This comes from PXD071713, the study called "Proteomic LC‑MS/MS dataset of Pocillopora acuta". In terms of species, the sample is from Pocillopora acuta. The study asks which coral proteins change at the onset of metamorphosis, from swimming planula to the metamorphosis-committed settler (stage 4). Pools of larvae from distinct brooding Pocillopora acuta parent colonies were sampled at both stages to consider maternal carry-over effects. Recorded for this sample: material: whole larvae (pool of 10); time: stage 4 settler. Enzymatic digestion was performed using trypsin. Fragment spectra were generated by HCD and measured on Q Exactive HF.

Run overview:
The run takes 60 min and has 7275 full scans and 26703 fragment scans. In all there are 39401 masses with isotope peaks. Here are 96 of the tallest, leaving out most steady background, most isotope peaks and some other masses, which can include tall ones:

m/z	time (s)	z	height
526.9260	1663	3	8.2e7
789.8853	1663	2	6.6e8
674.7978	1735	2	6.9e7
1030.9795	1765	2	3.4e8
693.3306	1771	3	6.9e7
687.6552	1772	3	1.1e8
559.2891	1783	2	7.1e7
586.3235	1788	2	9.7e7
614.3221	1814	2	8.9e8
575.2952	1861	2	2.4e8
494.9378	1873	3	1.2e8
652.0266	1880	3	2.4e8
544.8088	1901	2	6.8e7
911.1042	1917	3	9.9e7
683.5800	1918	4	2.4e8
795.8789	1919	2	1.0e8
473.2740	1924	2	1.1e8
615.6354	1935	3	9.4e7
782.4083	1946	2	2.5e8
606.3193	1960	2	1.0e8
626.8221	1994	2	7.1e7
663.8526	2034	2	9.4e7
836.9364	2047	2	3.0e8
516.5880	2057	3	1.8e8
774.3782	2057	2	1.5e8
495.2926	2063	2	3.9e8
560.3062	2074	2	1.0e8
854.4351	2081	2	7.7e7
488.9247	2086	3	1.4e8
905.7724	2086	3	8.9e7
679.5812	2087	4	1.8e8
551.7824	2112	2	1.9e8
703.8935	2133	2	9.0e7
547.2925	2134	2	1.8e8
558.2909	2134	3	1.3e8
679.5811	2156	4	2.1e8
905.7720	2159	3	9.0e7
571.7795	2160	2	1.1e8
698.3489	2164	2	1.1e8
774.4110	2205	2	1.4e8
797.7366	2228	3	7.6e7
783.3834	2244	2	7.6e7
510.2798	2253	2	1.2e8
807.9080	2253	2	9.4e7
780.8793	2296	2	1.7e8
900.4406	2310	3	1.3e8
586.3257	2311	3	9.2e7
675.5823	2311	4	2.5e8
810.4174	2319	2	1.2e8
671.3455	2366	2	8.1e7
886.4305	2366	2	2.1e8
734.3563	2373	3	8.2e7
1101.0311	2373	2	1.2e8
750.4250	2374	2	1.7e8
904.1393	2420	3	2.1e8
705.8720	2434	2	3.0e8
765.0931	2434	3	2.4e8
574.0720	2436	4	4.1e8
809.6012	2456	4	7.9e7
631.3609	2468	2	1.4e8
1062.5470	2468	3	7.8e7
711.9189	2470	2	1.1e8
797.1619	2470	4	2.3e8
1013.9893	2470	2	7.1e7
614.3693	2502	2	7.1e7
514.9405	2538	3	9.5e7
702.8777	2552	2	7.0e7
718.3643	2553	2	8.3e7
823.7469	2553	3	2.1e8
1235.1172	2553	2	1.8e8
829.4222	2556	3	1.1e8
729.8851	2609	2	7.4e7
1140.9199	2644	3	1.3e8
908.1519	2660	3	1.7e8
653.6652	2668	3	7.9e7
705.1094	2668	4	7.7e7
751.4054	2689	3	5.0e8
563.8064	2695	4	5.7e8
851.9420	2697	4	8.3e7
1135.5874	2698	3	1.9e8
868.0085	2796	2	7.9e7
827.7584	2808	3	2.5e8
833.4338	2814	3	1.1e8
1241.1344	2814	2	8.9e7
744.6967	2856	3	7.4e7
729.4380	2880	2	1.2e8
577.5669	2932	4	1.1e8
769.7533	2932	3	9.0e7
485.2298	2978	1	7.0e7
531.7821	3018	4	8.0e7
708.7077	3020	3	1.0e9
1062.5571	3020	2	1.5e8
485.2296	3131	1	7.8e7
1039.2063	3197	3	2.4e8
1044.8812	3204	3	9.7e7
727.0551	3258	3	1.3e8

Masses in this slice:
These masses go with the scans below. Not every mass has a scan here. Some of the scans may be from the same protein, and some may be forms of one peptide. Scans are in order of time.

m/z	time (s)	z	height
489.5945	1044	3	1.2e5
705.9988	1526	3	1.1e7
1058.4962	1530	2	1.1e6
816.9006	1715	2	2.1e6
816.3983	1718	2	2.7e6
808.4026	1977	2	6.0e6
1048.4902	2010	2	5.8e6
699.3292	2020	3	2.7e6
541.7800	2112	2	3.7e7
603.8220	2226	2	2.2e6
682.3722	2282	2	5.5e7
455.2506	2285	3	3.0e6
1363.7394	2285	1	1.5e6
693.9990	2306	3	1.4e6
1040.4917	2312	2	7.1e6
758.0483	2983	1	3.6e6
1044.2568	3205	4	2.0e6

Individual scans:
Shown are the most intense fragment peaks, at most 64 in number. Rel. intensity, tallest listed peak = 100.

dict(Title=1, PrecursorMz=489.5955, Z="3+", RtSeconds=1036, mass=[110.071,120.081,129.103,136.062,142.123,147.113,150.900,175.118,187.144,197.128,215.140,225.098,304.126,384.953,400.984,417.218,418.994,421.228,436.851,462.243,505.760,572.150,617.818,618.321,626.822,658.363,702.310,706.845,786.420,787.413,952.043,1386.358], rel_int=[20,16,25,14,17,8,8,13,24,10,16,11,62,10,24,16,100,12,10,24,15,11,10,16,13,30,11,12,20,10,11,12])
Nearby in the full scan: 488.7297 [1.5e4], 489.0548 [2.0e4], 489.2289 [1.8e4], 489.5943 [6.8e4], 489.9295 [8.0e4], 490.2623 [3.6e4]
Marked peaks: 110.071 -> immonium H | 175.118 -> y1 | 187.144 -> a2 | 197.128 -> b2-H2O | 215.140 -> b2 | 417.218 -> y4 | 462.243 -> y9++ | 505.760 -> y10++ | 617.818 -> y12-H2O++ | 626.822 -> y12++ | 658.363 -> y7 | 786.420 -> y8
First choice: LTEISHQGIAGGQR [99%]
Protein: Alpha-glucosidase (PMEA_00015584, A0AAU9X268, Pocillopora meandrina)

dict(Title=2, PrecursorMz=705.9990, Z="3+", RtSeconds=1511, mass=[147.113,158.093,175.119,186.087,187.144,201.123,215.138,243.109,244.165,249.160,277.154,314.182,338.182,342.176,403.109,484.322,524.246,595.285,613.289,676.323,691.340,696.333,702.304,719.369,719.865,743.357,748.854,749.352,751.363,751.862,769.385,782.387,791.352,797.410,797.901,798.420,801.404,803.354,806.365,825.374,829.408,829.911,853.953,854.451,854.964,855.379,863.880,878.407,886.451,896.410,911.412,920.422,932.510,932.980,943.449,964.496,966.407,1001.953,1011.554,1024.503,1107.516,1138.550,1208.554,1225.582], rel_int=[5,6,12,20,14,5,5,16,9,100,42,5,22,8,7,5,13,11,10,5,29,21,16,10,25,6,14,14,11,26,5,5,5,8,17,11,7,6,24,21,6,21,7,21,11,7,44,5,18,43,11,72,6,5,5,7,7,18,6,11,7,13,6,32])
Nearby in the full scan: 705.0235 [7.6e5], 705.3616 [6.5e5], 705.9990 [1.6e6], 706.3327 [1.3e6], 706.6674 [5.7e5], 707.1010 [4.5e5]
Marked peaks: 158.093 -> y1-NH3 | 175.119 -> y1 | 249.160 -> a2 | 277.154 -> b2 | 314.182 -> int(NKA) | 338.182 -> y2 | 403.109 -> int(DDDG) | 524.246 -> y4 | 595.285 -> y5 | 613.289 -> y11++ | 691.340 -> y13++ | 696.333 -> y6 | 748.854 -> y14++ | 749.352 -> y14++ isotope | 806.365 -> y15++ | 825.374 -> y7 | 863.880 -> y16++ | 878.407 -> y8-H2O | 896.410 -> y8 | 911.412 -> y17-H2O++ | 920.422 -> y17++ | 1001.953 -> y18++ | 1024.503 -> y9 | 1138.550 -> y10 | 1208.554 -> y11-NH3 | 1225.582 -> y11
First choice: LYLDDDGVSNKAETAGEYR [99%]
Protein: Alpha-glucosidase (PMEA_00015584, A0AAU9X268, Pocillopora meandrina)

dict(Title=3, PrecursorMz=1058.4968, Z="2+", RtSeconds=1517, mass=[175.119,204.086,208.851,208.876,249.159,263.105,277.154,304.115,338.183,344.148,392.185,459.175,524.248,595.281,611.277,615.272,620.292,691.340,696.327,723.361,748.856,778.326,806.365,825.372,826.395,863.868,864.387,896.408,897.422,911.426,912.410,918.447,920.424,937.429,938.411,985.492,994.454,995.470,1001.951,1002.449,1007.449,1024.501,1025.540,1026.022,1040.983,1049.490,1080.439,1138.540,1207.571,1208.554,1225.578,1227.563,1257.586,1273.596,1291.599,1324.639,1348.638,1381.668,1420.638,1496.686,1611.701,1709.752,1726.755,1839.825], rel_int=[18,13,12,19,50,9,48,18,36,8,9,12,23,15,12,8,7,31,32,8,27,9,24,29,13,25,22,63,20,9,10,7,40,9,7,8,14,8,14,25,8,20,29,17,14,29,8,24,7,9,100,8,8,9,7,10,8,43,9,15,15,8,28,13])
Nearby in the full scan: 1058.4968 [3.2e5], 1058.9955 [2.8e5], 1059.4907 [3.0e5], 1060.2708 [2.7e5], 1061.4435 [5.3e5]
Same neutral mass as scan 2, in a different charge state and at about the same time. The peaks in common include scan 2's y10, y11, y13++, y14++, y15++, y16++, y17++ and y18++.
Marked peaks: 175.119 -> y1 | 249.159 -> a2 | 277.154 -> b2 | 338.183 -> y2 | 459.175 -> int(LDDD) | 524.248 -> y4 | 595.281 -> y5 | 620.292 -> b5 | 691.340 -> y13++ | 696.327 -> y6 | 748.856 -> y14++ | 806.365 -> y15++ | 825.372 -> y7 | 863.868 -> y16++ | 896.408 -> y8 | 911.426 -> y17-H2O++ | 920.424 -> y17++ | 1001.951 -> y18++ | 1002.449 -> y18++ isotope | 1024.501 -> y9 | 1049.490 -> precursor-H2O++ | 1138.540 -> y10 | 1207.571 -> y11-H2O | 1208.554 -> y11-NH3 | 1225.578 -> y11 | 1273.596 -> b12-H2O | 1291.599 -> b12 | 1324.639 -> y12 | 1381.668 -> y13 | 1420.638 -> b13 | 1496.686 -> y14 | 1611.701 -> y15 | 1709.752 -> y16-NH3 | 1726.755 -> y16 | 1839.825 -> y17
First choice: LYLDDDGVSNKAETAGEYR [99%]
Protein: Alpha-glucosidase (PMEA_00015584, A0AAU9X268, Pocillopora meandrina)

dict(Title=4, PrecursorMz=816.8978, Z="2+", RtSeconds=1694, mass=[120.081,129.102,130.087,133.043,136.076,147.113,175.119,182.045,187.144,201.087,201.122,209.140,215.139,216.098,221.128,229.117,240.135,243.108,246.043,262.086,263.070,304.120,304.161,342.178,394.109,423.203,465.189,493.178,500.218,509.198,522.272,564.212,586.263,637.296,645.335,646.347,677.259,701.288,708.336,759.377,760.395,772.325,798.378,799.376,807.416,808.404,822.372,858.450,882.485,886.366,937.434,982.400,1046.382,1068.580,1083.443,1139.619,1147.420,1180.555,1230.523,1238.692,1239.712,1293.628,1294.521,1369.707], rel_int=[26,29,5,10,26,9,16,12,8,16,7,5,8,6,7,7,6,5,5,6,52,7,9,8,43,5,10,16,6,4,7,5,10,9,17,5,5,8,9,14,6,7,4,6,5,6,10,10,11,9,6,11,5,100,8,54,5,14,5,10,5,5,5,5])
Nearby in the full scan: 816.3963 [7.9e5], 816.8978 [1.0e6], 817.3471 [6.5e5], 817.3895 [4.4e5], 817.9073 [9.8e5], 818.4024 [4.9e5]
Marked peaks: 175.119 -> y1 | 263.070 -> b2 | 394.109 -> b3 | 493.178 -> b4 | 500.218 -> b5-CH4SO | 564.212 -> b5 | 645.335 -> y6 | 759.377 -> y7 | 858.450 -> y8 | 1068.580 -> y10 | 1139.619 -> y11 | 1238.692 -> y12 | 1369.707 -> y13
First choice: DM[+15.9949]MVAPIVNPGQTSR isolated at M+1 [99%]
Protein: Alpha-glucosidase (PMEA_00015584, A0AAU9X268, Pocillopora meandrina)

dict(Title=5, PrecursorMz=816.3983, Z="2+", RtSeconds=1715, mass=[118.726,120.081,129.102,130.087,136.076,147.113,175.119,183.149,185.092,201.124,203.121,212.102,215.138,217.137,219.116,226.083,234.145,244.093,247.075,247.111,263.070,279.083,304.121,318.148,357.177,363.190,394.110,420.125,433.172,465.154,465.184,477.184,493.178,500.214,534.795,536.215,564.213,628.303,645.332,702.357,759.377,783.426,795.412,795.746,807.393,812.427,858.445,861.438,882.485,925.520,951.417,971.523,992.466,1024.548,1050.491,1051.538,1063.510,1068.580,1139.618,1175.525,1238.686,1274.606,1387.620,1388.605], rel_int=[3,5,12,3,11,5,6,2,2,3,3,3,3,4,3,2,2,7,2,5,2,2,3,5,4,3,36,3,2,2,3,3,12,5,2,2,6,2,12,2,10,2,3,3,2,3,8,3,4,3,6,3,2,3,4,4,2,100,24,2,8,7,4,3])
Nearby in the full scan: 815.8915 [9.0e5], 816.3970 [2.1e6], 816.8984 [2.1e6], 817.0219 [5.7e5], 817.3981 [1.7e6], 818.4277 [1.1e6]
Marked peaks: 175.119 -> y1 | 212.102 -> int(NP) | 219.116 -> int(M[+15.9949]V-CO) | 247.075 -> b2 | 247.111 -> int(M[+15.9949]V) | 279.083 -> int(MM[+15.9949]) | 318.148 -> int(M[+15.9949]VA) | 394.110 -> b3 | 465.184 -> a4 | 493.178 -> b4 | 500.214 -> b5-CH4SO | 534.795 -> y10++ | 564.213 -> b5 | 628.303 -> y6-NH3 | 645.332 -> y6 | 759.377 -> y7 | 807.393 -> precursor-H2O++ | 858.445 -> y8 | 971.523 -> y9 | 1068.580 -> y10 | 1139.618 -> y11 | 1238.686 -> y12
First choice: DMM[+15.9949]VAPIVNPGQTSR [75%]; alternatively DM[+15.9949]MVAPIVNPGQTSR [25%]
The fragments leave the site open.
Protein: Alpha-glucosidase (PMEA_00015584, A0AAU9X268, Pocillopora meandrina)

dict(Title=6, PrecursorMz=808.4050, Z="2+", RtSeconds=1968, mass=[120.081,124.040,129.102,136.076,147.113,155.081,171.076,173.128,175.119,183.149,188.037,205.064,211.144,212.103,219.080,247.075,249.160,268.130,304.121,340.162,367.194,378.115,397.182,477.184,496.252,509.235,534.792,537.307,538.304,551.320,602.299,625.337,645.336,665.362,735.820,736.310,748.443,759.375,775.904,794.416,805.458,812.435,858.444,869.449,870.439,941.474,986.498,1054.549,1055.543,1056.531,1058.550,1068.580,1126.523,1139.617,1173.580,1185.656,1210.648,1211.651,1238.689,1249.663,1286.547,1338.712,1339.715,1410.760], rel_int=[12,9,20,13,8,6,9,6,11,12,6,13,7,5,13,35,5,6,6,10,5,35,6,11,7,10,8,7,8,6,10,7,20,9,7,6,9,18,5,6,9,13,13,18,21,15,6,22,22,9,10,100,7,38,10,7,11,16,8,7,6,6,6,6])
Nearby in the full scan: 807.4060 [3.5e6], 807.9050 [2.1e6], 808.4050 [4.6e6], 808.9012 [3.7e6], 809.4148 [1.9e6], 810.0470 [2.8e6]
Marked peaks: 175.119 -> y1 | 219.080 -> a2 | 247.075 -> b2 | 378.115 -> b3 | 397.182 -> int(NPGQ) | 477.184 -> b4 | 534.792 -> y10++ | 645.336 -> y6 | 759.375 -> y7 | 858.444 -> y8 | 1068.580 -> y10 | 1139.617 -> y11 | 1238.689 -> y12
First choice: DMMVAPIVNPGQTSR [90%]
Protein: Alpha-glucosidase (PMEA_00015584, A0AAU9X268, Pocillopora meandrina)

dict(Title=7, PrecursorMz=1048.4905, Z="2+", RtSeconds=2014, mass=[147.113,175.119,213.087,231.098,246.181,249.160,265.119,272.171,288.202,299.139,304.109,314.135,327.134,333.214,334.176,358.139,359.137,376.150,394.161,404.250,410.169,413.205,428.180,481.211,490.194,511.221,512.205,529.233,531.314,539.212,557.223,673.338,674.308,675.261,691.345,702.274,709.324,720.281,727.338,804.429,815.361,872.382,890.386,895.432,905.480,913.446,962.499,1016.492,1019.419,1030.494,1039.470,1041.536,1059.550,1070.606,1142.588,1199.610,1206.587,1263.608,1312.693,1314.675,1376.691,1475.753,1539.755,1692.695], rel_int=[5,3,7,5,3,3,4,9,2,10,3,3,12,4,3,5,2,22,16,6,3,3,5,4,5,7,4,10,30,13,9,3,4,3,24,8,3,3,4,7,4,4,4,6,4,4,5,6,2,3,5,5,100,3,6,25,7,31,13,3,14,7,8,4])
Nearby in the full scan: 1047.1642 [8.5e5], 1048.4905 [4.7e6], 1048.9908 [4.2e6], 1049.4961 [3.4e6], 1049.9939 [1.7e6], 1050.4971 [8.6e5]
Marked peaks: 147.113 -> y1 | 213.087 -> b2-H2O | 231.098 -> b2 | 246.181 -> y2 | 265.119 -> int(TY) | 299.139 -> int(YY-CO) | 327.134 -> int(YY) | 333.214 -> y3 | 334.176 -> int(YLG) | 359.137 -> int(C[+57.0215]PT) | 376.150 -> b3-H2O | 394.161 -> b3 | 410.169 -> int(TYY-H2O) | 428.180 -> int(TYY) | 481.211 -> int(YLGM[+15.9949]) | 490.194 -> int(YYY) | 529.233 -> a4 | 531.314 -> y5 | 539.212 -> b4-H2O | 557.223 -> b4 | 673.338 -> y6-H2O | 691.345 -> y6 | 702.274 -> b5-H2O | 720.281 -> b5 | 804.429 -> y7 | 815.361 -> b6-H2O | 872.382 -> b7-H2O | 890.386 -> b7 | 905.480 -> y8 | 962.499 -> y9 | 1016.492 -> precursor-CH4SO++ | 1019.419 -> b8-H2O | 1041.536 -> y10-H2O | 1059.550 -> y10 | 1142.588 -> y11-CH4SO | 1199.610 -> y12-CH4SO | 1206.587 -> y11 | 1263.608 -> y12 | 1312.693 -> y13-CH4SO | 1376.691 -> y13 | 1475.753 -> y14-CH4SO | 1539.755 -> y14
First choice: ETYYYLGM[+15.9949]PGTIC[+57.0215]PTSVK [99%]
Protein: Alpha-glucosidase (PMEA_00015584, A0AAU9X268, Pocillopora meandrina)

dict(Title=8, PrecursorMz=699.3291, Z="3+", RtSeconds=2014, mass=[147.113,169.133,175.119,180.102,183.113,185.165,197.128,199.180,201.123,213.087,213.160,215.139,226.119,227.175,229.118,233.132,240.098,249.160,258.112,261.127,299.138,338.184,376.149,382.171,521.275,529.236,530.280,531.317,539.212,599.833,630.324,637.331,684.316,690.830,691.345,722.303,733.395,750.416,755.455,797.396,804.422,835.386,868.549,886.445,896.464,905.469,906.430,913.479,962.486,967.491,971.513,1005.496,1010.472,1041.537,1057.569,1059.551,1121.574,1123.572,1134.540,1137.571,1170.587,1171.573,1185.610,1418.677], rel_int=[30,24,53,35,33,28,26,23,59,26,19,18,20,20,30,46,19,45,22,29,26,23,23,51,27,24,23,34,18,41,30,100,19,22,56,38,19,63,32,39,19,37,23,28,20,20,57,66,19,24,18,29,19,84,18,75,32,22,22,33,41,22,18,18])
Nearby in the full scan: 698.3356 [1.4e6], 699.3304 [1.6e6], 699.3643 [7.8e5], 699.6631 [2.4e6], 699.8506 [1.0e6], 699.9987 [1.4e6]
The same neutral mass as scan 7, in a different charge state and at about the same time. Shared peaks include scan 7's y1, y5, y6, y7, y8, y9 and y10.
Marked peaks: 147.113 -> y1 | 213.087 -> b2-H2O | 376.149 -> b3-H2O | 521.275 -> y10-H2O++ | 530.280 -> y10++ | 531.317 -> y5 | 539.212 -> b4-H2O | 691.345 -> y6 | 804.422 -> y7 | 905.469 -> y8 | 962.486 -> y9 | 1041.537 -> y10-H2O | 1059.551 -> y10
First choice: ETYYYLGM[+15.9949]PGTIC[+57.0215]PTSVK [90%]
Protein: Alpha-glucosidase (PMEA_00015584, A0AAU9X268, Pocillopora meandrina)

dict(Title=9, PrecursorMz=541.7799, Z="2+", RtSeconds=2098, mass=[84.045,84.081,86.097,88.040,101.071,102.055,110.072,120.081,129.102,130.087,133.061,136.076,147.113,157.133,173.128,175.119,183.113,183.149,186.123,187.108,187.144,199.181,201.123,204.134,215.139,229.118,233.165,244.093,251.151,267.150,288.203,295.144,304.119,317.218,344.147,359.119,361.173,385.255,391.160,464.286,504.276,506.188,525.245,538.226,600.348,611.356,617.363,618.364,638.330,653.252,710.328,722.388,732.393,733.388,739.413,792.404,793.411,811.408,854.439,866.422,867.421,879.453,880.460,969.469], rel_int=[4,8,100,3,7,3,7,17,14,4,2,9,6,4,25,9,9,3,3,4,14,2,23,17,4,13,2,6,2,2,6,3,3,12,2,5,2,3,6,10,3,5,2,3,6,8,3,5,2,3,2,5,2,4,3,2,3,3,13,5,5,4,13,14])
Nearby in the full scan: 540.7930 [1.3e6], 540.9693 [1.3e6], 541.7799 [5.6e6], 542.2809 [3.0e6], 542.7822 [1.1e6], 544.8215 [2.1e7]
Marked peaks: 84.045 -> immonium Q-NH3 | 84.081 -> immonium K-NH3 | 86.097 -> immonium L/I | 88.040 -> immonium D | 101.071 -> immonium Q | 120.081 -> immonium F | 129.102 -> y1-H2O | 130.087 -> y1-NH3 | 147.113 -> y1 | 186.123 -> y2-H2O | 187.108 -> y2-NH3 | 201.123 -> a2 | 204.134 -> y2 | 229.118 -> b2 | 244.093 -> int(DQ) | 267.150 -> int(FF-CO) | 295.144 -> int(FF) | 317.218 -> y3 | 344.147 -> b3 | 359.119 -> int(DDQ) | 391.160 -> int(DQF) | 464.286 -> y4 | 506.188 -> int(DDQF) | 538.226 -> int(DQFF) | 611.356 -> y5 | 722.388 -> y6-NH3 | 739.413 -> y6 | 854.439 -> y7 | 969.469 -> y8
First choice: LDDQFFLGK [99%]
Protein: Alpha-glucosidase (PMEA_00015584, A0AAU9X268, Pocillopora meandrina)
Probable second peptide in the scan: TVFDISLER [z=2] - 175.119 -> y1 | 504.276 -> y4 | 617.363 -> y5 | 732.393 -> y6 | 879.453 -> y7

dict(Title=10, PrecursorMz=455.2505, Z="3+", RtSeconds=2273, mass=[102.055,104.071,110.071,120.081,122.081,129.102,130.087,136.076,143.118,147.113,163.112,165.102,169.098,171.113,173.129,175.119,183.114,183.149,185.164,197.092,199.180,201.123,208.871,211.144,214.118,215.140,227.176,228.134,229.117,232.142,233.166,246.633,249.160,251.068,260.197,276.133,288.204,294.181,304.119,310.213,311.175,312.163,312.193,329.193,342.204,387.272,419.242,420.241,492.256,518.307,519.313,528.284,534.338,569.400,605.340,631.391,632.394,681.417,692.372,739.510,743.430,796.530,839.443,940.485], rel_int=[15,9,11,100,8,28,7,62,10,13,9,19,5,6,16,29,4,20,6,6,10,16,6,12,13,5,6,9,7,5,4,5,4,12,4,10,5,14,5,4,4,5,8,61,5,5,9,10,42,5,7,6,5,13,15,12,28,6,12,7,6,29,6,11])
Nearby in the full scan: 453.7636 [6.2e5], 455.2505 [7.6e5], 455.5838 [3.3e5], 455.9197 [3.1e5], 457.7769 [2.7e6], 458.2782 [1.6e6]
Marked peaks: 120.081 -> immonium F | 136.076 -> immonium Y | 165.102 -> y3++ | 173.129 -> int(SI-CO) | 175.119 -> y1 | 183.114 -> int(SI-H2O) | 183.149 -> int(PI-CO) | 197.092 -> b2-NH3 | 201.123 -> int(SI) | 211.144 -> int(PI) | 214.118 -> b2 | 215.140 -> int(IT) | 232.142 -> y2 | 246.633 -> y4++ | 294.181 -> int(PIT-H2O) | 311.175 -> b3 | 312.163 -> y3-NH3 | 312.193 -> int(PIT) | 329.193 -> y3 | 492.256 -> y4 | 605.340 -> y5 | 692.372 -> y6 | 839.443 -> y7 | 940.485 -> y8
First choice: VNPITFSIYPGR [99%]
Protein: Alpha-glucosidase (PMEA_00015584, A0AAU9X268, Pocillopora meandrina)

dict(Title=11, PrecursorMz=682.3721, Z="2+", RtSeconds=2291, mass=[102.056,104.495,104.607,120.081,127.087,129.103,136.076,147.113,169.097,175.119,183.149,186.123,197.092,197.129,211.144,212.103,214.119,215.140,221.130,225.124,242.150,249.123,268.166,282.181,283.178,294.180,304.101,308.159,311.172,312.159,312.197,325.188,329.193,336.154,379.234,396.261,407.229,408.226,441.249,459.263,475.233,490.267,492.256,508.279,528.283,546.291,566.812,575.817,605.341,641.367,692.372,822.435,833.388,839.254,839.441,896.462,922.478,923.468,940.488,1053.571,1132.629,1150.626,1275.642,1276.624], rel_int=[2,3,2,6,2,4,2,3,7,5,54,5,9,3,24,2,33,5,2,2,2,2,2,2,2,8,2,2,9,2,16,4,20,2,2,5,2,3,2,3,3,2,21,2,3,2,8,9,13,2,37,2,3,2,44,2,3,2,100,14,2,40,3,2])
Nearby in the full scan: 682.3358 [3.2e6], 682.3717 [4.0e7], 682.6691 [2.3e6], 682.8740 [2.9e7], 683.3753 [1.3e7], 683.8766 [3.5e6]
Same neutral mass as scan 10, at another charge and at about the same time. Recurring here: scan 10's b3, y1, y3, y4, y5, y6, y7 and y8.
Marked peaks: 120.081 -> immonium F | 136.076 -> immonium Y | 175.119 -> y1 | 183.149 -> int(PI-CO) | 186.123 -> a2 | 197.092 -> b2-NH3 | 197.129 -> int(IT-H2O) | 211.144 -> int(PI) | 212.103 -> int(NP) | 214.119 -> b2 | 215.140 -> int(IT) | 221.130 -> int(TF-CO) | 249.123 -> int(TF) | 283.178 -> a3 | 311.172 -> b3 | 325.188 -> int(NPI) | 329.193 -> y3 | 336.154 -> int(TFS) | 407.229 -> b4-NH3 | 459.263 -> int(PITF) | 475.233 -> y4-NH3 | 492.256 -> y4 | 508.279 -> b5-NH3 | 546.291 -> int(PITFS) | 566.812 -> y10-H2O++ | 575.817 -> y10++ | 605.341 -> y5 | 692.372 -> y6 | 839.441 -> y7 | 922.478 -> y8-H2O | 923.468 -> y8-NH3 | 940.488 -> y8 | 1053.571 -> y9 | 1150.626 -> y10
First choice: VNPITFSIYPGR [99%]
Protein: Alpha-glucosidase (PMEA_00015584, A0AAU9X268, Pocillopora meandrina)

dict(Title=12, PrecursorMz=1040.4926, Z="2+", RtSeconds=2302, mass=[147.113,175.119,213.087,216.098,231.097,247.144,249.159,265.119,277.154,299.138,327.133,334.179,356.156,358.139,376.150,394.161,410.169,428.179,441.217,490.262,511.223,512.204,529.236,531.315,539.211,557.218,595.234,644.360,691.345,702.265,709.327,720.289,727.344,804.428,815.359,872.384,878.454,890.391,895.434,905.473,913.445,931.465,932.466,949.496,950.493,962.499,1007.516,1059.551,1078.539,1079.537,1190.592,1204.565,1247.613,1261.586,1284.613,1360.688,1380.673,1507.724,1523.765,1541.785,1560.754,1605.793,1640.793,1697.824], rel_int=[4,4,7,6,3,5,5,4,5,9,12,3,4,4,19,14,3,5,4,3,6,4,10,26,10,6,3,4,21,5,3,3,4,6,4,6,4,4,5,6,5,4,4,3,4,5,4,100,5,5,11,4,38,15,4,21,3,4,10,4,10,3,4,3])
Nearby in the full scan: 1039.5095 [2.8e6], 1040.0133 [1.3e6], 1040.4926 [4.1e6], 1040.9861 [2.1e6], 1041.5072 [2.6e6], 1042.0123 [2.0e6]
Against scan 8, the neutral mass is about 15.99 Da lighter. Recurring here: scan 8's y1, y5, y6, y7, y8, y9 and y10.
Marked peaks: 147.113 -> y1 | 213.087 -> b2-H2O | 231.097 -> b2 | 249.159 -> int(YL-CO) | 265.119 -> int(TY) | 277.154 -> int(YL) | 299.138 -> int(YY-CO) | 327.133 -> int(YY) | 376.150 -> b3-H2O | 394.161 -> b3 | 410.169 -> int(TYY-H2O) | 428.179 -> int(TYY) | 531.315 -> y5 | 539.211 -> b4-H2O | 557.218 -> b4 | 691.345 -> y6 | 720.289 -> b5 | 804.428 -> y7 | 815.359 -> b6-H2O | 872.384 -> b7-H2O | 890.391 -> b7 | 905.473 -> y8 | 962.499 -> y9 | 1059.551 -> y10 | 1190.592 -> y11 | 1247.613 -> y12 | 1360.688 -> y13 | 1523.765 -> y14
First choice: ETYYYLGMPGTIC[+57.0215]PTSVK [99%]
Protein: Alpha-glucosidase (PMEA_00015584, A0AAU9X268, Pocillopora meandrina)

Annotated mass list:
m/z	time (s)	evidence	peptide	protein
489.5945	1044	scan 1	LTEISHQGIAGGQR	Alpha-glucosidase (A0AAU9X268)
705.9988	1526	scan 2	LYLDDDGVSNKAETAGEYR	Alpha-glucosidase (A0AAU9X268)
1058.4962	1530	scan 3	LYLDDDGVSNKAETAGEYR	Alpha-glucosidase (A0AAU9X268)
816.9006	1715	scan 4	DM[+15.9949]MVAPIVNPGQTSR isolated at M+1	Alpha-glucosidase (A0AAU9X268)
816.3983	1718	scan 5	DMM[+15.9949]VAPIVNPGQTSR (site uncertain)	Alpha-glucosidase (A0AAU9X268)
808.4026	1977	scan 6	DMMVAPIVNPGQTSR	Alpha-glucosidase (A0AAU9X268)
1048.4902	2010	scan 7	ETYYYLGM[+15.9949]PGTIC[+57.0215]PTSVK	Alpha-glucosidase (A0AAU9X268)
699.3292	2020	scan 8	ETYYYLGM[+15.9949]PGTIC[+57.0215]PTSVK	Alpha-glucosidase (A0AAU9X268)
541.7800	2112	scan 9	LDDQFFLGK	Alpha-glucosidase (A0AAU9X268)
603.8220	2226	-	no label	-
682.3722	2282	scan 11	VNPITFSIYPGR	Alpha-glucosidase (A0AAU9X268)
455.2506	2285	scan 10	VNPITFSIYPGR	Alpha-glucosidase (A0AAU9X268)
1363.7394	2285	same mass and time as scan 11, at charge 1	VNPITFSIYPGR	Alpha-glucosidase (A0AAU9X268)
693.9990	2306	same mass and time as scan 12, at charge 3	ETYYYLGMPGTIC[+57.0215]PTSVK	Alpha-glucosidase (A0AAU9X268)
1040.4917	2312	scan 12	ETYYYLGMPGTIC[+57.0215]PTSVK	Alpha-glucosidase (A0AAU9X268)
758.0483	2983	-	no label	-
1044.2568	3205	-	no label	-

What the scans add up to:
- Scans 1, 2, 3, 4, 5, 6, 7, 8, 9, 10, 11 and 12: 6 peptides of Alpha-glucosidase (PMEA_00015584, A0AAU9X268, Pocillopora meandrina). These scans cover residues 721-744, 816-827, 833-865 and 879-896 of its 953 residues.